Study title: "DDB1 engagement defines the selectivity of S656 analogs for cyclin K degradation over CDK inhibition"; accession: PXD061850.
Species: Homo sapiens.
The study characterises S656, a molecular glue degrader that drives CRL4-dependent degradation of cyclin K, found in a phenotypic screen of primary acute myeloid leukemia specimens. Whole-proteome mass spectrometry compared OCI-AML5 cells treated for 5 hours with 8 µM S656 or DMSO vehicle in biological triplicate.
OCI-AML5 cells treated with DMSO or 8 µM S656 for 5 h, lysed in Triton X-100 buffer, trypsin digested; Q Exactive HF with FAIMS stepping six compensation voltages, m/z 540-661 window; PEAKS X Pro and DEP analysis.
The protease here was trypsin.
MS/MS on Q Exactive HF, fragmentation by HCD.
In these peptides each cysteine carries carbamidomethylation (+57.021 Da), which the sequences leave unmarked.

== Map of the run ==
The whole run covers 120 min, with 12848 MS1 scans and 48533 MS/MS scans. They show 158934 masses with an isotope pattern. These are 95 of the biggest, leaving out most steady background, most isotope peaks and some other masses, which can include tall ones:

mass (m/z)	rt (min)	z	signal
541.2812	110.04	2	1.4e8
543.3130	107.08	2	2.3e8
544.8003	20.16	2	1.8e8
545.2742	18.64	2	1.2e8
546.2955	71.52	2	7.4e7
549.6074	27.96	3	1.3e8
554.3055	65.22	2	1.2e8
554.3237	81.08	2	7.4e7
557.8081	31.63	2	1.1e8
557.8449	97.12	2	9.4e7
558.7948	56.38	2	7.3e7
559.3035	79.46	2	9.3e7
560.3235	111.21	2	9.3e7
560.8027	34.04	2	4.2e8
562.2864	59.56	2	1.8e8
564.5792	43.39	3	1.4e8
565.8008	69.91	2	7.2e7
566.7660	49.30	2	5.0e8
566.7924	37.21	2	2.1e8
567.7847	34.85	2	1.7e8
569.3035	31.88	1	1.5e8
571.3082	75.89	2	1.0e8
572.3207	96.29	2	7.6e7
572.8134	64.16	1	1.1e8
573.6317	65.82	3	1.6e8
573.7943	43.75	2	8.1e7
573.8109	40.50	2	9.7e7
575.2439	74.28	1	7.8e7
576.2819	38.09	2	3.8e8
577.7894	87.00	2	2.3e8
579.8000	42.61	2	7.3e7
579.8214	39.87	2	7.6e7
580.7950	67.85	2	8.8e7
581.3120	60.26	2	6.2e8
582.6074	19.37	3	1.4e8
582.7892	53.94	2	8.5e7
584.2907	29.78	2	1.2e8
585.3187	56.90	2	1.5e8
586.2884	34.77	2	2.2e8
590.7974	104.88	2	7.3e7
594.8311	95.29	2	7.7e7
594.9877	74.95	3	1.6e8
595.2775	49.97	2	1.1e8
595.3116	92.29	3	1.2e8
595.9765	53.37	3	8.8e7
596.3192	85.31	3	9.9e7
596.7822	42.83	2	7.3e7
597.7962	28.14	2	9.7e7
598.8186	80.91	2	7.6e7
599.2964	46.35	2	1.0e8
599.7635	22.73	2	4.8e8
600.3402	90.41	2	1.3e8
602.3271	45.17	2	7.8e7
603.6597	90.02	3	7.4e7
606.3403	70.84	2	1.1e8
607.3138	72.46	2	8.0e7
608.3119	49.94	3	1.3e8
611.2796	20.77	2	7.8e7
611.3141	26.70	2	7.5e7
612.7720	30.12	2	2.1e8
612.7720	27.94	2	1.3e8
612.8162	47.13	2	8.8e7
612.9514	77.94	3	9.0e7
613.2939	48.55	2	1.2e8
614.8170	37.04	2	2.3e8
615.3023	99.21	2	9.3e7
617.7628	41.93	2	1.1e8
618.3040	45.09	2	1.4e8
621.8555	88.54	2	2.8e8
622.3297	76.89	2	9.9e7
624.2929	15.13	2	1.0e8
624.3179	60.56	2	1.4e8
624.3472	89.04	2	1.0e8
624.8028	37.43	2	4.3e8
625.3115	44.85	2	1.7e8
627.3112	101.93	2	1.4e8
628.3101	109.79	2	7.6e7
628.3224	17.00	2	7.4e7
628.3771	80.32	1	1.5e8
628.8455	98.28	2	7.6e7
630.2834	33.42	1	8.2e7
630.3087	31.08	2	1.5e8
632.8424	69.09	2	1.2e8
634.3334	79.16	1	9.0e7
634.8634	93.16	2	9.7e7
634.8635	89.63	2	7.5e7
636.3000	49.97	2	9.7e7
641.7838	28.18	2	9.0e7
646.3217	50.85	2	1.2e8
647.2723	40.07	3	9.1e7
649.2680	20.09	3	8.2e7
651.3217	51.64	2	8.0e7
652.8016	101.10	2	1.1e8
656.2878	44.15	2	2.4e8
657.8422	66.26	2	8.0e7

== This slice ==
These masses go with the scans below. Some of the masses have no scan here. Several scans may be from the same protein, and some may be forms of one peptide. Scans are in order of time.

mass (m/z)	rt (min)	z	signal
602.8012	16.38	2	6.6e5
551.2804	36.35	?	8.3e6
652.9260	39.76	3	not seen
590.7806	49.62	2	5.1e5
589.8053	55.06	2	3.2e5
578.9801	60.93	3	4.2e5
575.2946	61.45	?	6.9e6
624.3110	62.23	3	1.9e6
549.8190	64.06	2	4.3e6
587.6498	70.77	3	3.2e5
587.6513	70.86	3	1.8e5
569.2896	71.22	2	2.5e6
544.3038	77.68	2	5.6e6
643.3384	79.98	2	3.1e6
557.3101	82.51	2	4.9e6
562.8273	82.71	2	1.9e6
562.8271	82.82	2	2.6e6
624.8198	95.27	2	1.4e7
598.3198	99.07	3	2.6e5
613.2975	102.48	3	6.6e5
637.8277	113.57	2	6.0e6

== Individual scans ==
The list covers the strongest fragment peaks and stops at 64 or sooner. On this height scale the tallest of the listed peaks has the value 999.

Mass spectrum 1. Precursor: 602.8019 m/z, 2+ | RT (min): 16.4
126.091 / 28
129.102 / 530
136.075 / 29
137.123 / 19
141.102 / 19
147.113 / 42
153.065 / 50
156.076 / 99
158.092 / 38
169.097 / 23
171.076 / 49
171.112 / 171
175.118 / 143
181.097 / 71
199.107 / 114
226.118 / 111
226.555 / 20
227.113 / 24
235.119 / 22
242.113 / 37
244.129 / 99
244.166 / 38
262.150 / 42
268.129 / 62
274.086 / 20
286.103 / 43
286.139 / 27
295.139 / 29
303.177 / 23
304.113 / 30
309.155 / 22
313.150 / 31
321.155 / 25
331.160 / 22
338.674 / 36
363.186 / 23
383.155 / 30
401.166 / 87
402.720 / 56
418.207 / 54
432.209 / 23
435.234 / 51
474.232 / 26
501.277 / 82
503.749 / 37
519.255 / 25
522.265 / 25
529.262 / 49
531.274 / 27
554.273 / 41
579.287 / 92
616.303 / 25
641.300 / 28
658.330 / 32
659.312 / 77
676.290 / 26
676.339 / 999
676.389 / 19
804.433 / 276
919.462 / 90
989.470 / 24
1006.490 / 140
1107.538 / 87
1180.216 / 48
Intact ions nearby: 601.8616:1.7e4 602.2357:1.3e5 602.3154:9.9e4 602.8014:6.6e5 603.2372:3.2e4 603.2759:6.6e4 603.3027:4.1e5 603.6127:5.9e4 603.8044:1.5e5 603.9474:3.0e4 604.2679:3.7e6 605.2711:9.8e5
Proposed sequence: PTSDKPGSPYR, 99%
From: Long-chain-fatty-acid--CoA ligase 4 (ACSL4, O60488)
Peak labels: y6 at 676.339; y7 at 804.433; a2 at 171.112; y1 at 175.118; y9 at 1006.490; b2 at 199.107; DK internal at 244.129; y5 at 579.287; y8 at 919.462; b4 at 401.166; y10 at 1107.538; y6-NH3 at 659.312; b2-H2O at 181.097; b3-H2O at 268.129; y7²⁺ at 402.720; y3-NH3 at 418.207; y3 at 435.234; b5 at 529.262; TSD-H2O internal at 286.103; y10²⁺ at 554.273; y1-NH3 at 158.092; PGS internal at 242.113; y9²⁺ at 503.749; y6²⁺ at 338.674; y6-H2O at 658.330; SDK-H2O internal at 313.150; b4-H2O at 383.155; TSD internal at 304.113; imm. Y at 136.075; b3 at 286.139; y2-NH3 at 321.155; y4 at 522.265; y9-NH3 at 989.470; TSDK internal at 432.209; SDK internal at 331.160

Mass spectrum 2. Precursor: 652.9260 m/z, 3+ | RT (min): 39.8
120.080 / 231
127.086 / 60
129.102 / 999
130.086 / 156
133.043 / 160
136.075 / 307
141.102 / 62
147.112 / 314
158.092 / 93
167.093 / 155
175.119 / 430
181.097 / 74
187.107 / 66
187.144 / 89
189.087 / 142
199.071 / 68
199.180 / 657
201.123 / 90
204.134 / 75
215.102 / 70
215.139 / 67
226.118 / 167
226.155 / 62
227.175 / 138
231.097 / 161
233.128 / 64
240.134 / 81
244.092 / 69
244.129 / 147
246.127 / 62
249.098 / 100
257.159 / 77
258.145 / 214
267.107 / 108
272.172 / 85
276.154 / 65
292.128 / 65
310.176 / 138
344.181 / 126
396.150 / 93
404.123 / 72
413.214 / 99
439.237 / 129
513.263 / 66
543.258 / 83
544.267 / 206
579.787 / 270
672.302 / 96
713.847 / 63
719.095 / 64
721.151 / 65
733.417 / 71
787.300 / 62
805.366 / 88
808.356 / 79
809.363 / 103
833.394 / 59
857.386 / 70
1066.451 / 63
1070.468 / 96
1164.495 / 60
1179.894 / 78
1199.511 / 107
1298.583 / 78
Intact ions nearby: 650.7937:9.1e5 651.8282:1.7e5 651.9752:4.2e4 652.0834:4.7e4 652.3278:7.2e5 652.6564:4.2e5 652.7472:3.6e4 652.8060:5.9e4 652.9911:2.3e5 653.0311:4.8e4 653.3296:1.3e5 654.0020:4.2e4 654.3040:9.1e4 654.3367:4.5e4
Proposed sequence: no confident match

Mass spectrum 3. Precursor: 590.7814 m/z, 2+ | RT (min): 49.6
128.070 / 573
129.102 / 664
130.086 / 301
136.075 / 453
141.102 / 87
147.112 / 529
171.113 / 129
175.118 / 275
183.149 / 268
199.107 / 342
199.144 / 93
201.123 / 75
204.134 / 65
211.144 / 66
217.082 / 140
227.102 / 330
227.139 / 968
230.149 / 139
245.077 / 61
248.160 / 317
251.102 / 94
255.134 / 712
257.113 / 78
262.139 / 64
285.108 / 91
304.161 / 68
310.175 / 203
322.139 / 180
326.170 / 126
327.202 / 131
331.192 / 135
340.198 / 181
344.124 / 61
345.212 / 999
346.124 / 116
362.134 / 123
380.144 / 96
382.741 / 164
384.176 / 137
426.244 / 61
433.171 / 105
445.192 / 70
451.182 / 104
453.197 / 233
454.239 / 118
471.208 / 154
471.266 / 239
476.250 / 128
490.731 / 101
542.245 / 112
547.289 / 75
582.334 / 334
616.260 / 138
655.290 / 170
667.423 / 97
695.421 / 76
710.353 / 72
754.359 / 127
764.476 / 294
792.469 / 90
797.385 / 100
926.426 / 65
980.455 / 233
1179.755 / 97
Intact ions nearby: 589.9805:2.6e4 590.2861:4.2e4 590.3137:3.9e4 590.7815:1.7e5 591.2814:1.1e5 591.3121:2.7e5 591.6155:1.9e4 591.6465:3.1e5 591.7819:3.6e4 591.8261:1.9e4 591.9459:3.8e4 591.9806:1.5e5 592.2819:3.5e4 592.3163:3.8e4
Proposed sequence: [+26.0157]-VEESYAMPTK, 90%
From: Large ribosomal subunit protein mL48 (MRPL48, Q96GC5)
Peak labels: y3 at 345.212; a2 at 227.139; b2 at 255.134; y1-H2O at 129.102; y1 at 147.112; imm. Y at 136.075; PT internal at 199.107; y2 at 248.160; y1-NH3 at 130.086; b4-H2O at 453.197; SYA internal at 322.139; b4 at 471.208; ES internal at 217.082; y2-H2O at 230.149; b5-H2O at 616.260; b3 at 384.176; y3-H2O at 327.202; PT-CO internal at 171.113; y4 at 476.250; ESY-H2O internal at 362.134; EES internal at 346.124; ESYA internal at 451.182; y7 at 797.385; ESY internal at 380.144; SY internal at 251.102; y5 at 547.289; y6 at 710.353; y8 at 926.426

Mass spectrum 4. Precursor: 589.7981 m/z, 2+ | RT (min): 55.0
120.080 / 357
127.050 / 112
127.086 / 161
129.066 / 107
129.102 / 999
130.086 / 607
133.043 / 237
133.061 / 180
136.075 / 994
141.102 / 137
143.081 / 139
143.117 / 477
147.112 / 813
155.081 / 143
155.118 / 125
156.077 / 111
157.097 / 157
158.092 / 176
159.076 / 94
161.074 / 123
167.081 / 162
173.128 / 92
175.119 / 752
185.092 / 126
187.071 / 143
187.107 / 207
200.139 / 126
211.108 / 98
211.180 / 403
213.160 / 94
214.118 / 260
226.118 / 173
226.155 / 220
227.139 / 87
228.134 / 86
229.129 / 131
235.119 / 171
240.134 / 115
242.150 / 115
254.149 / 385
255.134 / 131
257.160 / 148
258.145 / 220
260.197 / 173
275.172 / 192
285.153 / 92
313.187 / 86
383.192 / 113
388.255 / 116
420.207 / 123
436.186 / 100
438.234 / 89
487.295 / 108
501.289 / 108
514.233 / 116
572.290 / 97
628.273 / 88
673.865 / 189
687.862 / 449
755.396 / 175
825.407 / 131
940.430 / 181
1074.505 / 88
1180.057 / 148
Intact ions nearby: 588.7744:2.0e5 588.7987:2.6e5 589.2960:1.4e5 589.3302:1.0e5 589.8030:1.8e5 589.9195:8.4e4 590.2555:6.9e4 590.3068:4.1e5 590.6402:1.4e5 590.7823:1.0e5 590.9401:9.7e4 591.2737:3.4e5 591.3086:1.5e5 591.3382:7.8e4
Proposed sequence: [+26.0157]-VQEMNYIQK, 90%
From: Long-chain-fatty-acid--CoA ligase 4 (ACSL4, O60488)
Peak labels: y1-H2O at 129.102; imm. Y at 136.075; y1 at 147.112; y1-NH3 at 130.086; b2 at 254.149; y2-NH3 at 258.145; a2 at 226.155; y2 at 275.172; y2-H2O at 257.160; y3 at 388.255; b4 at 514.233; b3 at 383.192; b5 at 628.273

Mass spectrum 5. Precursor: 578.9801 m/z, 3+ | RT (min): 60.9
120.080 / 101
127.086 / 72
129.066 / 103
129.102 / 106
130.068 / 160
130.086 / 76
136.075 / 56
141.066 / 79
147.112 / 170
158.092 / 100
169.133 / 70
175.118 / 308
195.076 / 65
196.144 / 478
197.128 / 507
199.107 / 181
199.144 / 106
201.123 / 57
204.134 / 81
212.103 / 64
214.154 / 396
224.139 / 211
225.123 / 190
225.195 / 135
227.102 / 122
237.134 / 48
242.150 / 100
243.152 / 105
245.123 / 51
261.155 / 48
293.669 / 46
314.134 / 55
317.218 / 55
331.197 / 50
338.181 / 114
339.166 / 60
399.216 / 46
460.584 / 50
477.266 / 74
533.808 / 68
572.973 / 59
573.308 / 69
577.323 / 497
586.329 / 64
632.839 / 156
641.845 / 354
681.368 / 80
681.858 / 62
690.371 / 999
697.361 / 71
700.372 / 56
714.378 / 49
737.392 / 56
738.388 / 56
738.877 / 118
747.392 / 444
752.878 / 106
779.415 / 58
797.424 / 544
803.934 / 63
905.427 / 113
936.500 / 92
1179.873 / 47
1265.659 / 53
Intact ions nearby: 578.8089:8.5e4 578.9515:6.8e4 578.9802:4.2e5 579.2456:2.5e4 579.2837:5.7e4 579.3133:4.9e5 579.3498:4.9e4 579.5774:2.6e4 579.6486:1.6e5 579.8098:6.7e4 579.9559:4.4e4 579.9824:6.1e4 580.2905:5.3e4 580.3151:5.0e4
Proposed sequence: QLNPESIRPGGPGGLSR, 99%
From: ATP-dependent RNA helicase DHX30 (DHX30, Q7L2E3)
Peak labels: y14²⁺ at 690.371; y9 at 797.424; y12²⁺ at 577.323; y15²⁺ at 747.392; a2 at 214.154; y13²⁺ at 641.845; y1 at 175.118; b2-H2O at 224.139; b2-NH3 at 225.123; PE-CO internal at 199.107; y13-H2O²⁺ at 632.839; PE internal at 227.102; y15-NH3²⁺ at 738.877; b3-H2O at 338.181; b2 at 242.150; y1-NH3 at 158.092; y10-NH3 at 936.500; y14-H2O²⁺ at 681.368; y10²⁺ at 477.266; precursor-NH3³⁺ at 573.308; y11²⁺ at 533.808; NP internal at 212.103; y6 at 586.329; y16²⁺ at 803.934; y14-NH3²⁺ at 681.858; b3-NH3 at 339.166; precursor-H2O³⁺ at 572.973; y9-H2O at 779.415; SI internal at 201.123; y8 at 700.372; b15²⁺ at 737.392; y15-H2O²⁺ at 738.388; PES internal at 314.134; y13-NH3 at 1265.659; y2-NH3 at 245.123; y14³⁺ at 460.584; y6²⁺ at 293.669; y9²⁺ at 399.216

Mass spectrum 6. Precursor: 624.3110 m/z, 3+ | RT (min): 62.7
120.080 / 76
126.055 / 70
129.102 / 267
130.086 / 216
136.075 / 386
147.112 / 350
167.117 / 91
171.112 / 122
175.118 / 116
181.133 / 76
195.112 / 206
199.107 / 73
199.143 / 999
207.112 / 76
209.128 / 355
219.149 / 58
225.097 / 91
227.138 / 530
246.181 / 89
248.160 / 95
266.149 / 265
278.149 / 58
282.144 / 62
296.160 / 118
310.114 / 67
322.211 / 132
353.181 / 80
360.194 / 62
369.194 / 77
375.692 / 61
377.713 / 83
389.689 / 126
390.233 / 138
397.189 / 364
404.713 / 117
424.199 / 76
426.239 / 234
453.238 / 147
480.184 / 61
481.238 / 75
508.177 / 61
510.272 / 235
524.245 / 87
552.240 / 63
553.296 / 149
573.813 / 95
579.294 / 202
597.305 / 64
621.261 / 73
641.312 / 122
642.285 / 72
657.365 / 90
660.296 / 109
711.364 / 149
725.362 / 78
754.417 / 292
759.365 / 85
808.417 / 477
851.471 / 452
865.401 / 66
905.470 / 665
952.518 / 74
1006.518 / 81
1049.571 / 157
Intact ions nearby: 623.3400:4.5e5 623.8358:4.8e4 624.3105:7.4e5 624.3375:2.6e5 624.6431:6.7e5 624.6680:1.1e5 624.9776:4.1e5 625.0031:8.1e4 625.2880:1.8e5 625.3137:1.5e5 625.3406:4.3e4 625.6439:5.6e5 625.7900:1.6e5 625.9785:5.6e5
Proposed sequence: [+26.0157]-LSLEGDHSTPPSAYGSVK, 90%
From: Annexin A2 (ANXA2, P07355) (or a close relative)
Peak labels: a2 at 199.143; y9 at 905.470; b2 at 227.138; y8 at 808.417; imm. Y at 136.075; b2-H2O at 209.128; y1 at 147.112; y1-H2O at 129.102; y1-NH3 at 130.086; PP internal at 195.112; y7 at 711.364; y5 at 553.296; y9²⁺ at 453.238; y4 at 390.233; b3-H2O at 322.211; b7²⁺ at 389.689; b6 at 641.312; TP-CO internal at 171.112; TPP internal at 296.160; y8²⁺ at 404.713; PP-CO internal at 167.117; HS internal at 225.097; y2 at 246.181; y10 at 1006.518; PPSA internal at 353.181; b8-H2O²⁺ at 424.199; TP internal at 199.107; GDH internal at 310.114; b8 at 865.401; PPS internal at 282.144; TPP-H2O internal at 278.149

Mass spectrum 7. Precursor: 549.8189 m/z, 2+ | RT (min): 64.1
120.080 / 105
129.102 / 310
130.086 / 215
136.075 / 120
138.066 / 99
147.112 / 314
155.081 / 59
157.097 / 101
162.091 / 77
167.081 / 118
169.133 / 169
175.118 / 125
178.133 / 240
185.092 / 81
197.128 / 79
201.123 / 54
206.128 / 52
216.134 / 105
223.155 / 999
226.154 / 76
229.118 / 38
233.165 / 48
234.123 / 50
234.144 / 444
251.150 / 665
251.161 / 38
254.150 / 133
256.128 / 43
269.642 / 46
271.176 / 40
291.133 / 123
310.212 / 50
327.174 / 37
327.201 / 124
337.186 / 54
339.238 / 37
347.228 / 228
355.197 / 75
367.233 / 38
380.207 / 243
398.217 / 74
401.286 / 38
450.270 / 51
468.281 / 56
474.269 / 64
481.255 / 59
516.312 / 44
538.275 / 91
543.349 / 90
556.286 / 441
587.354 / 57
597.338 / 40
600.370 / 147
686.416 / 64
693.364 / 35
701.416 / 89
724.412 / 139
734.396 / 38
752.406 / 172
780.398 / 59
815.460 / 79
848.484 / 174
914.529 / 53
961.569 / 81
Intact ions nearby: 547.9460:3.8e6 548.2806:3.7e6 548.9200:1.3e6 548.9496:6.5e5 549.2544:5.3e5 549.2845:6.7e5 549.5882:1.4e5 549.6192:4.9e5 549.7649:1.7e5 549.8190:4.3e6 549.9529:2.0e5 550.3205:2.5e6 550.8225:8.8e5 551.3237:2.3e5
Proposed sequence: HLFTGPVLSK, 99%
From: Fumarylacetoacetase (FAH, P16930)
Peak labels: a2 at 223.155; b2 at 251.150; y2 at 234.144; b5 at 556.286; y1 at 147.112; y1-H2O at 129.102; b3-H2O at 380.207; y3 at 347.228; y1-NH3 at 130.086; y8 at 848.484; b7 at 752.406; PV-CO internal at 169.133; y6 at 600.370; a7 at 724.412; GPV internal at 254.150; y2-H2O at 216.134; imm. F at 120.080; b5-H2O at 538.275; y5 at 543.349; y7 at 701.416; y9 at 961.569; PV internal at 197.128; TGPV internal at 355.197; b3 at 398.217; b4-H2O at 481.255; GP internal at 155.081; LS internal at 201.123; PVL internal at 310.212; b5-H2O²⁺ at 269.642; TGP internal at 256.128; b7-H2O at 734.396; GPVL internal at 367.233; b6²⁺ at 327.174

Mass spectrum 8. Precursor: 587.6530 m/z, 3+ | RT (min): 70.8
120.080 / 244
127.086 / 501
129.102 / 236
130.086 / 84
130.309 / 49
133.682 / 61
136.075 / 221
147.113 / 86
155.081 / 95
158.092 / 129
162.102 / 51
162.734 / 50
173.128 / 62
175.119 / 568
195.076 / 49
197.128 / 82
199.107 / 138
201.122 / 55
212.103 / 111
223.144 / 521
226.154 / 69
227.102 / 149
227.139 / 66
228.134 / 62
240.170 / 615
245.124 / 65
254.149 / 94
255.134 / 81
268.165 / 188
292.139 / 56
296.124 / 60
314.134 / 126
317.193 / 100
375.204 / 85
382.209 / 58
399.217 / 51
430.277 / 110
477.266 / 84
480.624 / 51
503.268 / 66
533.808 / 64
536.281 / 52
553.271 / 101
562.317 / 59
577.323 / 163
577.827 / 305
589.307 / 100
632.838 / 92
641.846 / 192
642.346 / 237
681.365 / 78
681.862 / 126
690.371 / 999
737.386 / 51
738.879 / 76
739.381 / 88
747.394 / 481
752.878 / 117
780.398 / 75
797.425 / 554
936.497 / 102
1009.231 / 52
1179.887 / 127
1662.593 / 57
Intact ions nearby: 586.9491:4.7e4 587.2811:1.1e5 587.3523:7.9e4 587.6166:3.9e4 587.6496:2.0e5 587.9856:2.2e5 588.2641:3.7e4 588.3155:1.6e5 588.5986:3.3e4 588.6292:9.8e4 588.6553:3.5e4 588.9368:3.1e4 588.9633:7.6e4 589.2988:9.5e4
Relative to scan 5, this peptide measures about 26.02 Da heavier. Shared peaks include that scan's y9, y9²⁺, y10²⁺, y11²⁺, y12²⁺, y13²⁺, y14²⁺ and y15²⁺. Moved by the same mass: that scan's b2 to 268.165.
Proposed sequence: [+26.0157]-QLNPESIRPGGPGGLSR, 90%
From: ATP-dependent RNA helicase DHX30 (DHX30, Q7L2E3)
Peak labels: y14²⁺ at 690.371; a2 at 240.170; y1 at 175.119; y9 at 797.425; a1 at 127.086; y15²⁺ at 747.394; y13²⁺ M+1 at 642.346; y13²⁺ at 641.846; b2 at 268.165; y12²⁺ at 577.323; PE internal at 227.102; PE-CO internal at 199.107; y1-NH3 at 158.092; PES internal at 314.134; y14-NH3²⁺ at 681.862; NP internal at 212.103; y10-NH3 at 936.497; b1 at 155.081; y13-H2O²⁺ at 632.838; y15-NH3²⁺ M+1 at 739.381; y10²⁺ at 477.266; y14-H2O²⁺ at 681.365; y15-NH3²⁺ at 738.879; y9-NH3 at 780.398; y2-NH3 at 245.124; y11²⁺ at 533.808; LN internal at 228.134; SI-CO internal at 173.128; PES-H2O internal at 296.124; b3 at 382.209; SI internal at 201.122; y9²⁺ at 399.217

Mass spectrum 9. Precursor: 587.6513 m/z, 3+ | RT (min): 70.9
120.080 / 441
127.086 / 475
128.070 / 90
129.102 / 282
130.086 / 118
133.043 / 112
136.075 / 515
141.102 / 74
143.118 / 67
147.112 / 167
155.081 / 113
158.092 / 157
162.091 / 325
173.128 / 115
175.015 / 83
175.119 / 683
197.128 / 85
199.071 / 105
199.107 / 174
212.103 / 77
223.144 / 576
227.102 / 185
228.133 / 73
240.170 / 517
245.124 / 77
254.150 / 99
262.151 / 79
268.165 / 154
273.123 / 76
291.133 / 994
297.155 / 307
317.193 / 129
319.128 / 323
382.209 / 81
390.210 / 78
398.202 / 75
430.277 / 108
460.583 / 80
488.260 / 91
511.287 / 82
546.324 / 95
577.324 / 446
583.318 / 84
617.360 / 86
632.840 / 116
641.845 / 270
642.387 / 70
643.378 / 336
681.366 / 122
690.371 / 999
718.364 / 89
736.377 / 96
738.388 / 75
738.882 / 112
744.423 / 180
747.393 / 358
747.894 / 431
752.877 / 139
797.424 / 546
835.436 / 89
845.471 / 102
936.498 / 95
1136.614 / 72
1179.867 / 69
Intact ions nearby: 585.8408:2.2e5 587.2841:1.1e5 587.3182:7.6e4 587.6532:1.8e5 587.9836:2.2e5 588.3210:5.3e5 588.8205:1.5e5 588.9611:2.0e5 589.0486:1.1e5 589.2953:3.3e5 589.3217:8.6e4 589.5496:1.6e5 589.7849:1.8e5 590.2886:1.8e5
The same precursor as scan 8 and at about the same time. Shared peaks include that scan's b2, b3, y1, y9, y12²⁺, y13²⁺, y14²⁺ and y15²⁺.
Proposed sequence: [+26.0157]-QLNPESIRPGGPGGLSR, 90%
From: ATP-dependent RNA helicase DHX30 (DHX30, Q7L2E3)
Peak labels: y14²⁺ at 690.371; y1 at 175.119; y9 at 797.424; a2 at 240.170; a1 at 127.086; y12²⁺ at 577.324; y15²⁺ M+1 at 747.894; y15²⁺ at 747.393; y13²⁺ at 641.845; PE internal at 227.102; PE-CO internal at 199.107; y1-NH3 at 158.092; b2 at 268.165; y14-H2O²⁺ at 681.366; y13-H2O²⁺ at 632.840; b1 at 155.081; y15-NH3²⁺ at 738.882; y10-NH3 at 936.498; PESIR internal at 583.318; b3 at 382.209; y14³⁺ at 460.583; y2 at 262.151; y9-H2O²⁺ at 390.210; y2-NH3 at 245.124; NP internal at 212.103; y15-H2O²⁺ at 738.388; LN internal at 228.133; y12-NH3 at 1136.614

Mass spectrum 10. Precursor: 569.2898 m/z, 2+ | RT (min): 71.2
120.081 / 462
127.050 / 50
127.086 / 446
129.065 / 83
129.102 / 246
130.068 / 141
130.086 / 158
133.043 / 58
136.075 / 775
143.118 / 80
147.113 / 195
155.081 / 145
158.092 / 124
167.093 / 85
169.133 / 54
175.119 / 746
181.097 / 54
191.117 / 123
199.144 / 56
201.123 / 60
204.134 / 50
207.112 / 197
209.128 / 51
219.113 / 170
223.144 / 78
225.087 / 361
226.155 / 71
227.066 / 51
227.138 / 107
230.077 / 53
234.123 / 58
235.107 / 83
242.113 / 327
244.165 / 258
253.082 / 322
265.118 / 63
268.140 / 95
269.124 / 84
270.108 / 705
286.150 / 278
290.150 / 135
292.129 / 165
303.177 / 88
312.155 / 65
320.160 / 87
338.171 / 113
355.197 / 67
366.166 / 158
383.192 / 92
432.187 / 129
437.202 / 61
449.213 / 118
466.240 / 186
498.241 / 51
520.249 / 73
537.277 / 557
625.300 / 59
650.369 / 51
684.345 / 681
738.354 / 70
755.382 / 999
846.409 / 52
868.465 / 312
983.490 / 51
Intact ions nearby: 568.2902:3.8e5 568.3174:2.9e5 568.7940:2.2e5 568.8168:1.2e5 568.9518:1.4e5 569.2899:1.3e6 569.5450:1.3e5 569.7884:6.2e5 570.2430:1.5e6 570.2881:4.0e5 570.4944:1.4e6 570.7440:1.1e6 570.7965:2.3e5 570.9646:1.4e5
Proposed sequence: [+26.0157]-QDIAFAYQR, 85%
From: Annexin A2 (ANXA2, P07355)
Peak labels: y6 at 755.382; imm. Y at 136.075; y1 at 175.119; b2 at 270.108; y5 at 684.345; y4 at 537.277; imm. F at 120.081; a1 at 127.086; a2 at 242.113; b2-NH3 at 253.082; y7 at 868.465; y2-NH3 at 286.150; AY-CO internal at 207.112; y3 at 466.240; AF internal at 219.113; YQ internal at 292.129; b3-NH3 at 366.166; b1 at 155.081; AFA internal at 290.150; y1-NH3 at 158.092; AF-CO internal at 191.117; y3-NH3 at 449.213; b3 at 383.192; y2 at 303.177; AY internal at 235.107; y4-NH3 at 520.249; y6-NH3 at 738.354; a3 at 355.197; b4-NH3 at 437.202; y8 at 983.490

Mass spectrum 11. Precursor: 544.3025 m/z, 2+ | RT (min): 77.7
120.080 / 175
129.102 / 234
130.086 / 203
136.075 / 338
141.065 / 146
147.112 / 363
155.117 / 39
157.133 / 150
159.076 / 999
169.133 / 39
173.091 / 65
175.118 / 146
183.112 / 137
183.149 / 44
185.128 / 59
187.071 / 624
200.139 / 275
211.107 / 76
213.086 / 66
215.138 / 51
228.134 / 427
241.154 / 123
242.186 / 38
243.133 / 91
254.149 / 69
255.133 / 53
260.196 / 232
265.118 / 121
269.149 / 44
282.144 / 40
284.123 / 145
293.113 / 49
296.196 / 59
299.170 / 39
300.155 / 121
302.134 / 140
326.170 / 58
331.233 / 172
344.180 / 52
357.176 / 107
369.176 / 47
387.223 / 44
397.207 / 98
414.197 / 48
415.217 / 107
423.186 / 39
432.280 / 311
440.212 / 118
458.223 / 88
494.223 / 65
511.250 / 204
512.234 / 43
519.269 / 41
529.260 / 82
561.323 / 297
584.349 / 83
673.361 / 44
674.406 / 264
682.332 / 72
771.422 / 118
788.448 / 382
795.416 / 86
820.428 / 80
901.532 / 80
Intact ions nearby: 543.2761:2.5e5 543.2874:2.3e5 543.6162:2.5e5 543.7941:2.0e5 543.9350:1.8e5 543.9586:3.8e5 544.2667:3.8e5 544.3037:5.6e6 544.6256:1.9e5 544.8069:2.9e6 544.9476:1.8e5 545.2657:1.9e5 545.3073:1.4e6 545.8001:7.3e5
Proposed sequence: DALNIETAIK, 99%
From: Annexin A2 (ANXA2, P07355) (or a close relative)
Peak labels: a2 at 159.076; b2 at 187.071; LN internal at 228.134; y7 at 788.448; y1 at 147.112; y4 at 432.280; y5 at 561.323; LN-CO internal at 200.139; y6 at 674.406; y1-H2O at 129.102; y2 at 260.196; y1-NH3 at 130.086; y3 at 331.233; AL-CO internal at 157.133; ETA-H2O internal at 284.123; ETA internal at 302.134; b3 at 300.155; y7-NH3 at 771.422; IETA internal at 415.217; NIE internal at 357.176; IE internal at 243.133; NIET internal at 458.223; y8 at 901.532; TA internal at 173.091; AL internal at 185.128; IET-H2O internal at 326.170; IET internal at 344.180; IE-CO internal at 215.138; b4 at 414.197; b3-H2O at 282.144; ALN internal at 299.170; y2-H2O at 242.186

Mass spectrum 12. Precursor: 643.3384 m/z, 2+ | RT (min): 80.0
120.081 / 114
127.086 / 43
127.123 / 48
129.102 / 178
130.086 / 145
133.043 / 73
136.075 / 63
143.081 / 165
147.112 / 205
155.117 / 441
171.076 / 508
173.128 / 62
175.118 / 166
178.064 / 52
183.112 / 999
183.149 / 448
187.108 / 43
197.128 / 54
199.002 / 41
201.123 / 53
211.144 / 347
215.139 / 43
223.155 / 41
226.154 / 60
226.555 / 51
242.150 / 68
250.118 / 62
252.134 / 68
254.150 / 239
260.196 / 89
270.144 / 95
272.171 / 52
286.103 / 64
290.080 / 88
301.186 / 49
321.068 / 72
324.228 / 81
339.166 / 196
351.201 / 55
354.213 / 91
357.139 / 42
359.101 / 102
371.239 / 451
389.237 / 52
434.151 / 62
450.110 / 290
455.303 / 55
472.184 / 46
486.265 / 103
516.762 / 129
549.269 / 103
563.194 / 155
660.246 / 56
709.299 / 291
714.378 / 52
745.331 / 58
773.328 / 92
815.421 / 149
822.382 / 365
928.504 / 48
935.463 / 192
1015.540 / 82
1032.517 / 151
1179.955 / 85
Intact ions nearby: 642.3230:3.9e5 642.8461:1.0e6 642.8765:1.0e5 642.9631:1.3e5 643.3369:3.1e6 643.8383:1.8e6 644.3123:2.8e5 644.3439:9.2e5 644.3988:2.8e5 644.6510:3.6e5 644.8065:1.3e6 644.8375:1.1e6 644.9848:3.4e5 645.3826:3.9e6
Proposed sequence: [+26.0157]-VGAPLICCEIK, 85%
From: Long-chain-fatty-acid--CoA ligase 4 (ACSL4, O60488)
Peak labels: b2 at 183.112; a2 at 155.117; y6 at 822.382; y5 at 709.299; CCE internal at 450.110; b3 at 254.150; y1 at 147.112; y7 at 935.463; y1-H2O at 129.102; ICCE internal at 563.194; y8 at 1032.517; y1-NH3 at 130.086; y8²⁺ at 516.762; y4 at 549.269; PLICCE internal at 773.328; y2 at 260.196; PLI internal at 324.228; imm. C(cam) at 133.043; ICC internal at 434.151; a3 at 226.154; b4 at 351.201; y3 at 389.237

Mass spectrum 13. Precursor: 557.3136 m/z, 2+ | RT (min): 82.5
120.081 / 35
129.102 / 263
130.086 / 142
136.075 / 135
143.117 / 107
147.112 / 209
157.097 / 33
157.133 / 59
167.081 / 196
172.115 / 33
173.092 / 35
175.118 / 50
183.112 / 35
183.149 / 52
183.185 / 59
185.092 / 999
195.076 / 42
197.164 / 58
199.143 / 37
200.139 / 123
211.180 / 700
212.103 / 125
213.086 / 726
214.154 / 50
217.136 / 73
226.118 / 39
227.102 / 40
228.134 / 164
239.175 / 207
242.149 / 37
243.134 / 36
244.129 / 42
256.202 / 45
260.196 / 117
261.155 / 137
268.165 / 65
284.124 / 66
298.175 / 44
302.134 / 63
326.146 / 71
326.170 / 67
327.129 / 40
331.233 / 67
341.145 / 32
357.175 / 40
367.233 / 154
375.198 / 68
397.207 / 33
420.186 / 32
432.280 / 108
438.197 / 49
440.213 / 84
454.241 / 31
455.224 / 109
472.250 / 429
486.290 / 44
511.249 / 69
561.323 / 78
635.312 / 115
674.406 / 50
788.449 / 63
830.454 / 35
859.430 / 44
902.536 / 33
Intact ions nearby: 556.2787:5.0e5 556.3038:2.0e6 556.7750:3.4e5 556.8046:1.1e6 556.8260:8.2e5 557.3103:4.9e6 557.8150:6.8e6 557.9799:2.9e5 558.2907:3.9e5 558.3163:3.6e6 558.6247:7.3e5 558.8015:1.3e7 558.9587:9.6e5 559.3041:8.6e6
Relative to scan 11, this peptide measures about 26.02 Da heavier. The peaks in common include that scan's y1, y2, y3, y4, y5, y6 and y7. Shifted by that mass: that scan's b2 to 213.086, b3 to 326.170, b4 to 440.213.
Proposed sequence: [+26.0157]-DALNIETAIK, 80%
From: Annexin A2 (ANXA2, P07355) (or a close relative), if the peptide is right
Peak labels: a2 at 185.092; b2 at 213.086; y1-H2O at 129.102; y1 at 147.112; y1-NH3 at 130.086; y2 at 260.196; y4 at 432.280; b4 at 440.213; y5 at 561.323; b3 at 326.170; y3 at 331.233; ETA-H2O internal at 284.124; y7 at 788.449; ETA internal at 302.134; y6 at 674.406; a3 at 298.175; b2-H2O at 195.076; NIE internal at 357.175

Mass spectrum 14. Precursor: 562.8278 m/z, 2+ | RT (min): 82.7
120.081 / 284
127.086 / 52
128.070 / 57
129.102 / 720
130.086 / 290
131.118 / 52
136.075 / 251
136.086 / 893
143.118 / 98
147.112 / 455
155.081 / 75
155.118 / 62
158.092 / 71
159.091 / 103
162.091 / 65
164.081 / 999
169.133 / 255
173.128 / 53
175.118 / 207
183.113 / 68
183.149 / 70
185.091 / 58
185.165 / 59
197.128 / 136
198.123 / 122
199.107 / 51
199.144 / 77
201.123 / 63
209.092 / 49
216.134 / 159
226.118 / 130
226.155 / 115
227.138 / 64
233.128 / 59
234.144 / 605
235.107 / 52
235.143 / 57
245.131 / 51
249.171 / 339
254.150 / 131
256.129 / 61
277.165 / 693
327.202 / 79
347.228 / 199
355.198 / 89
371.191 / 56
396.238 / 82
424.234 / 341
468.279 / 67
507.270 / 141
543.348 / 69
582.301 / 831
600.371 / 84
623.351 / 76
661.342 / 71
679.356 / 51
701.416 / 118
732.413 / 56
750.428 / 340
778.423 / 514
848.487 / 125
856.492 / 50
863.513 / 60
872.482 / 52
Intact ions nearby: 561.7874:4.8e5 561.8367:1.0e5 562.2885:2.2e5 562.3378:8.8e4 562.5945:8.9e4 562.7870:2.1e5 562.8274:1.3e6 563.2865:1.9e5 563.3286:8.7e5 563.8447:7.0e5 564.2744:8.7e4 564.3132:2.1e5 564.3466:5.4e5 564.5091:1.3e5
Compared with scan 7, the neutral mass is about 26.02 Da heavier. The peaks in common include scan 7's y1, y2, y3, y5, y6, y7 and y8. Moved by the same mass: scan 7's b2 to 277.165, b3 to 424.234, b5 to 582.301, b7 to 778.423.
Proposed sequence: [+26.0157]-HLFTGPVLSK, 90%
From: Fumarylacetoacetase (FAH, P16930)
Peak labels: b1 at 164.081; a1 at 136.086; b5 at 582.301; y1-H2O at 129.102; b2 at 277.165; y2 at 234.144; b7 at 778.423; y1 at 147.112; b3 at 424.234; a7 at 750.428; a2 at 249.171; y1-NH3 at 130.086; imm. F at 120.081; PV-CO internal at 169.133; y3 at 347.228; y2-H2O at 216.134; b4-H2O at 507.270; PV internal at 197.128; GPV internal at 254.150; y8 at 848.487; y7 at 701.416; TGPV internal at 355.198; y6 at 600.371; a3 at 396.238; GP internal at 155.081; b6-H2O at 661.342; y5 at 543.348; LS-H2O internal at 183.113; LS internal at 201.123; TGP internal at 256.129; LS-CO internal at 173.128; GP-CO internal at 127.086; b6 at 679.356

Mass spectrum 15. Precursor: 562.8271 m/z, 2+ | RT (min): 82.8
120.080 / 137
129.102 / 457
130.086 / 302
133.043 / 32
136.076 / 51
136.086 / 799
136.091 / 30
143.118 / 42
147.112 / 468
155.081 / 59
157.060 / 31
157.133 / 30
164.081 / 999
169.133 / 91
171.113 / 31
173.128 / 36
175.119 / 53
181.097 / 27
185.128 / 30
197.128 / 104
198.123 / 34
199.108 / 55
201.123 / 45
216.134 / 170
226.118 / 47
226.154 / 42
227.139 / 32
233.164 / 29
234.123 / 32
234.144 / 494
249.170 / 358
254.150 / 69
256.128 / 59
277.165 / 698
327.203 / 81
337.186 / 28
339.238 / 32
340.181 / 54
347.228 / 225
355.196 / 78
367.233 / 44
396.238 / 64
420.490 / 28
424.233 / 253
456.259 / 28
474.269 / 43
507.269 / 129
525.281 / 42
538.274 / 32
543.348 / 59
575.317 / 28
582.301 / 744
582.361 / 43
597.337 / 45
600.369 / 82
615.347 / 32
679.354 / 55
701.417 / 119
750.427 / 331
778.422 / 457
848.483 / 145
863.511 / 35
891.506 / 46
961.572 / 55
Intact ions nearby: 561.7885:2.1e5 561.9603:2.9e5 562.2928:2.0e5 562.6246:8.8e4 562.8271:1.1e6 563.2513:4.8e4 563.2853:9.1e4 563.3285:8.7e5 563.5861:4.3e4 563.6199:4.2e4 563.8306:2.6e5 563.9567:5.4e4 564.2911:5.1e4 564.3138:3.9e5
The same precursor as scan 14 and at about the same time. The peaks in common include scan 14's b7, y1, y2, y3, y5, y6, y7 and y8.
Proposed sequence: [+26.0157]-HLFTGPVLSK, 90%
From: Fumarylacetoacetase (FAH, P16930)
Peak labels: b1 at 164.081; a1 at 136.086; b5 at 582.301; b2 at 277.165; y2 at 234.144; y1 at 147.112; y1-H2O at 129.102; b7 at 778.422; a2 at 249.170; a7 at 750.427; y1-NH3 at 130.086; b3 at 424.233; y3 at 347.228; y2-H2O at 216.134; y8 at 848.483; imm. F at 120.080; b4-H2O at 507.269; y7 at 701.417; PV internal at 197.128; PV-CO internal at 169.133; y6 at 600.369; TGPV internal at 355.196; GPV internal at 254.150; a3 at 396.238; GP internal at 155.081; y5 at 543.348; TGP internal at 256.128; b6 at 679.354; y9 at 961.572; b6²⁺ at 340.181; b8 at 891.506; LS internal at 201.123; GPVL internal at 367.233; y6-H2O at 582.361; b4 at 525.281; LS-CO internal at 173.128; a8 at 863.511

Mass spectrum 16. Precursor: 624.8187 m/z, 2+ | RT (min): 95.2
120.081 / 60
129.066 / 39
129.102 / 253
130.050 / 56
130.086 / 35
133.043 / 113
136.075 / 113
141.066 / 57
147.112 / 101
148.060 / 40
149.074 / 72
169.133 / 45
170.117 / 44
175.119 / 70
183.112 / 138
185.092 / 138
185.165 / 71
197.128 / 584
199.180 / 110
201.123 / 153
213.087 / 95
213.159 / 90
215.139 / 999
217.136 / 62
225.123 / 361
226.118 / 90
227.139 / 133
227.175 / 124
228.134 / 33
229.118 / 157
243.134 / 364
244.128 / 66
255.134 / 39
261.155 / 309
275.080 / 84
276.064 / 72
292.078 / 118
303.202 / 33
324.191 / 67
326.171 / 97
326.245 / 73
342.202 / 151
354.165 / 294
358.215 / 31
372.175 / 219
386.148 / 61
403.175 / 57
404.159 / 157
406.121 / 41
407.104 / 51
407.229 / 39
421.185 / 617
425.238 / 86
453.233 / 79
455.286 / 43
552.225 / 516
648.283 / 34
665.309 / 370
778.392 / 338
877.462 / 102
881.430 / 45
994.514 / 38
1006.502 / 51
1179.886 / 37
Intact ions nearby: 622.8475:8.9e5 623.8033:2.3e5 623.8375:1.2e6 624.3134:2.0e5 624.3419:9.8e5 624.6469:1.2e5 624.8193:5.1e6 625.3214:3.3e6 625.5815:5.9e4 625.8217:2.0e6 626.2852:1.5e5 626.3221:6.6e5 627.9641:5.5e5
Proposed sequence: ELEVLLMCNK, 99%
From: Large ribosomal subunit protein eL32 (RPL32, P62910)
Peak labels: a2 at 215.139; y3 at 421.185; y4 at 552.225; y5 at 665.309; b2 at 243.134; b2-H2O at 225.123; y6 at 778.392; y2 at 261.155; b3-H2O at 354.165; y1-H2O at 129.102; b3 at 372.175; EV internal at 229.118; y3-NH3 at 404.159; EV-CO internal at 201.123; LEV internal at 342.202; LL internal at 227.175; MC internal at 292.078; imm. C(cam) at 133.043; LL-CO internal at 199.180; y7 at 877.462; y1 at 147.112; VL internal at 213.159; CN internal at 275.080; b4-H2O at 453.233; VLL internal at 326.245; VL-CO internal at 185.165; LEV-H2O internal at 324.191; y2-NH3 at 244.128; y3-H2O at 403.175; y8 at 1006.502; LEVL internal at 455.286; MCN internal at 406.121; y1-NH3 at 130.086; y5-NH3 at 648.283; LLM internal at 358.215

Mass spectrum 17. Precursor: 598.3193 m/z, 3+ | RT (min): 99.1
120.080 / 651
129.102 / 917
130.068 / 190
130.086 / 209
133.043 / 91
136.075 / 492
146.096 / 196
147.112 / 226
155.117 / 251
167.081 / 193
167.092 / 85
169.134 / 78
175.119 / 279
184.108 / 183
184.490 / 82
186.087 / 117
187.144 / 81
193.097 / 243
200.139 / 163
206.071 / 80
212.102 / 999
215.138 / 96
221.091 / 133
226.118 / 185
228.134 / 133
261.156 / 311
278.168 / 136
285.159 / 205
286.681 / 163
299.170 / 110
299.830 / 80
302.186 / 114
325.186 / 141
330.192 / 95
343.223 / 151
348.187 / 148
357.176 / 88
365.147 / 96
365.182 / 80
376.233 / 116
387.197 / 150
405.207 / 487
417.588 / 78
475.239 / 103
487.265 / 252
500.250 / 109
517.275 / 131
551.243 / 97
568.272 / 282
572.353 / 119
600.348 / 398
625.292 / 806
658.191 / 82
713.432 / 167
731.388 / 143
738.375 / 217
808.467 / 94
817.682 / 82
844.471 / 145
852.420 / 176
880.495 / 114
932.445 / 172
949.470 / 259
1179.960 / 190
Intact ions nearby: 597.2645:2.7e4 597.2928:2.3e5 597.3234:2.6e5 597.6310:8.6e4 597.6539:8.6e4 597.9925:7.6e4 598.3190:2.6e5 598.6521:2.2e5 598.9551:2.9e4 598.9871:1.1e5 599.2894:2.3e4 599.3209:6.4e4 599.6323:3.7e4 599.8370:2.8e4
Proposed sequence: [+26.0157]-FKGQILMPNIGYGSNK, 85%
From: Large ribosomal subunit protein eL32 (RPL32, P62910)
Peak labels: PN internal at 212.102; y1-H2O at 129.102; y6 at 625.292; imm. F at 120.080; imm. Y at 136.075; y4 at 405.207; b5 at 600.348; y2 at 261.156; y5 at 568.272; y9 at 949.470; b4 at 487.265; GY-CO internal at 193.097; y1 at 147.112; y7 at 738.375; y1-NH3 at 130.086; b2-NH3 at 285.159; a1 at 146.096; PN-CO internal at 184.108; y8 at 852.420; y9-NH3 at 932.445; b6 at 713.432; NI-CO internal at 200.139; y4-H2O at 387.197; y3 at 348.187; b7 at 844.471; PNI internal at 325.186; GY internal at 221.091; NI internal at 228.134; a5 at 572.353; GQ internal at 186.087; b2 at 302.186; GQI internal at 299.170; y9²⁺ at 475.239; y5-NH3 at 551.243

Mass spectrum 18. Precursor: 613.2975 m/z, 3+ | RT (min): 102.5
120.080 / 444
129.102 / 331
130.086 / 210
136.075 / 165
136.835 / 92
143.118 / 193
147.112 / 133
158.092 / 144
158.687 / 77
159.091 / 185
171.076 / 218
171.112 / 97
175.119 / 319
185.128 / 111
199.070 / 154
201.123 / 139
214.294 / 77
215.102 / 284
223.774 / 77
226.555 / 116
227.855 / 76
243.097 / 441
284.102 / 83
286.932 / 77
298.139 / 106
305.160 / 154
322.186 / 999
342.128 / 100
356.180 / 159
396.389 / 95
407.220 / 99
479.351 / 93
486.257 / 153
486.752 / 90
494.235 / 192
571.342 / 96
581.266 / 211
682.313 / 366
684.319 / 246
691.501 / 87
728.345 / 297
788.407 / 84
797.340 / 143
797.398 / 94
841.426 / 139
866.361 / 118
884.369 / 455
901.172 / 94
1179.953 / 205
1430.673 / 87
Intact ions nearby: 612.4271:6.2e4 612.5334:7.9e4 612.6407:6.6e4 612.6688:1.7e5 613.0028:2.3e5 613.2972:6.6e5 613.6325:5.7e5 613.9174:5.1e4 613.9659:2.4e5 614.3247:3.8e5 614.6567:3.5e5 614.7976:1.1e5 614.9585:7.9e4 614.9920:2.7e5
Proposed sequence: [+26.0157]-TDLEKDIISDTSGDFR, 85%
From: Annexin A2 (ANXA2, P07355) (or a close relative)
Peak labels: y2 at 322.186; y8 at 884.369; imm. F at 120.080; b2 at 243.097; y6 at 682.313; y1 at 175.119; b6 at 728.345; a2 at 215.102; y5 at 581.266; y4 at 494.235; b3 at 356.180; y2-NH3 at 305.160; DLEK internal at 486.257; y1-NH3 at 158.092; y7 at 797.340; IS internal at 201.123; b7 at 841.426; y8-H2O at 866.361

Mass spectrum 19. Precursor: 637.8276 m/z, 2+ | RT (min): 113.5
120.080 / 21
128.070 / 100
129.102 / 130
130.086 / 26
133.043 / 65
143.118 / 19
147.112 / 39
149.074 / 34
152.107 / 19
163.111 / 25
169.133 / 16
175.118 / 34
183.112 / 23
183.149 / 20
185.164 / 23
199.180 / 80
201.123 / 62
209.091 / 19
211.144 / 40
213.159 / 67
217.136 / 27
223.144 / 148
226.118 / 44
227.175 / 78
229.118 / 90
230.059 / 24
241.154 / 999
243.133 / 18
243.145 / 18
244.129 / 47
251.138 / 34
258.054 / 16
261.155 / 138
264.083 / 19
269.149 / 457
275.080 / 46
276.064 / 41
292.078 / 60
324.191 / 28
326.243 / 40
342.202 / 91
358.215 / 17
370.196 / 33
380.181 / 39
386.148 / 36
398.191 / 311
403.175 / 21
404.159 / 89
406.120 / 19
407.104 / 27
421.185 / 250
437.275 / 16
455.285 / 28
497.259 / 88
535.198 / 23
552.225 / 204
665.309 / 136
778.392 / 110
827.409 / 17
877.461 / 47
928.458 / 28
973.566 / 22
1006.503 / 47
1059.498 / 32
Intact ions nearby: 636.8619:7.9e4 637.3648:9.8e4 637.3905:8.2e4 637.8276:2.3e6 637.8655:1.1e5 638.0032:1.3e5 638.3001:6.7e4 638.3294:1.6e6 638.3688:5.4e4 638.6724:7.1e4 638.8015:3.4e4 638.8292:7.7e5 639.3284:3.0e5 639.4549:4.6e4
Relative to scan 16, this peptide measures about 26.02 Da heavier. Recurring here: scan 16's y1, y2, y3, y4, y5, y6, y7 and y8. Shifted by that mass: that scan's b2 to 269.149, b3 to 398.191.
Proposed sequence: [+26.0157]-ELEVLLMCNK, 90%
From: Large ribosomal subunit protein eL32 (RPL32, P62910)
Peak labels: a2 at 241.154; b2 at 269.149; b3 at 398.191; y3 at 421.185; y4 at 552.225; y2 at 261.155; y5 at 665.309; y1-H2O at 129.102; y6 at 778.392; a1 at 128.070; LEV internal at 342.202; EV internal at 229.118; y3-NH3 at 404.159; b4 at 497.259; LL-CO internal at 199.180; LL internal at 227.175; VL internal at 213.159; imm. C(cam) at 133.043; EV-CO internal at 201.123; MC internal at 292.078; y7 at 877.461; y8 at 1006.503; y2-NH3 at 244.129; CN internal at 275.080; VLL internal at 326.243; y1 at 147.112; b3-H2O at 380.181; b2-H2O at 251.138; a3 at 370.196; LEV-H2O internal at 324.191; LEVL internal at 455.285; y1-NH3 at 130.086; y4-NH3 at 535.198; VL-CO internal at 185.164; y3-H2O at 403.175; MCN internal at 406.120; MC-CO internal at 264.083; LE internal at 243.133; y2-H2O at 243.145; LLM internal at 358.215

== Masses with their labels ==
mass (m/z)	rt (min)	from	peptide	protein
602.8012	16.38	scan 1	PTSDKPGSPYR	ACSL4
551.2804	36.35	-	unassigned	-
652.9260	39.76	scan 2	unassigned	-
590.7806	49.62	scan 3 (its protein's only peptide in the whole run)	[+26.0157]-VEESYAMPTK	MRPL48 (rests on one peptide)
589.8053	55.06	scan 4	[+26.0157]-VQEMNYIQK	ACSL4
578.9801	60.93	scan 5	QLNPESIRPGGPGGLSR	DHX30
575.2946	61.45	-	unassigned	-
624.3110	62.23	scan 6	[+26.0157]-LSLEGDHSTPPSAYGSVK	ANXA2 (or a close relative)
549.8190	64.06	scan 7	HLFTGPVLSK	FAH
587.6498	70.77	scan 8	[+26.0157]-QLNPESIRPGGPGGLSR	DHX30
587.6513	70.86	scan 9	[+26.0157]-QLNPESIRPGGPGGLSR	DHX30
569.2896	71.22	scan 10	[+26.0157]-QDIAFAYQR	ANXA2
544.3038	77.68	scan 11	DALNIETAIK	ANXA2 (or a close relative)
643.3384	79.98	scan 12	[+26.0157]-VGAPLICCEIK	ACSL4
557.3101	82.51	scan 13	[+26.0157]-DALNIETAIK (uncertain)	ANXA2 (or a close relative), if the peptide is right
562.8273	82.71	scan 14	[+26.0157]-HLFTGPVLSK	FAH
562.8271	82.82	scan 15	[+26.0157]-HLFTGPVLSK	FAH
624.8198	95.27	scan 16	ELEVLLMCNK	RPL32
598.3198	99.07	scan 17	[+26.0157]-FKGQILMPNIGYGSNK	RPL32
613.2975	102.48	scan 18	[+26.0157]-TDLEKDIISDTSGDFR	ANXA2 (or a close relative)
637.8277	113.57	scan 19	[+26.0157]-ELEVLLMCNK	RPL32

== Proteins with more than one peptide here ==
- Scans 1, 4 and 12: 3 peptides of Long-chain-fatty-acid--CoA ligase 4 (ACSL4, O60488). These scans cover residues 50-60, 389-397 and 488-498 of its 711 residues.
- Scans 6, 10, 11 and 18: 4 peptides of Annexin A2 (ANXA2, P07355). These scans cover residues 11-28, 38-47, 69-77 and 153-168 of its 339 residues. 3 of the peptides could also come from a close relative. Scan 13 may belong here too.
- Scans 16, 17 and 19: 2 peptides of Large ribosomal subunit protein eL32 (RPL32, P62910). These scans cover residues 49-64 and 84-93 of its 135 residues.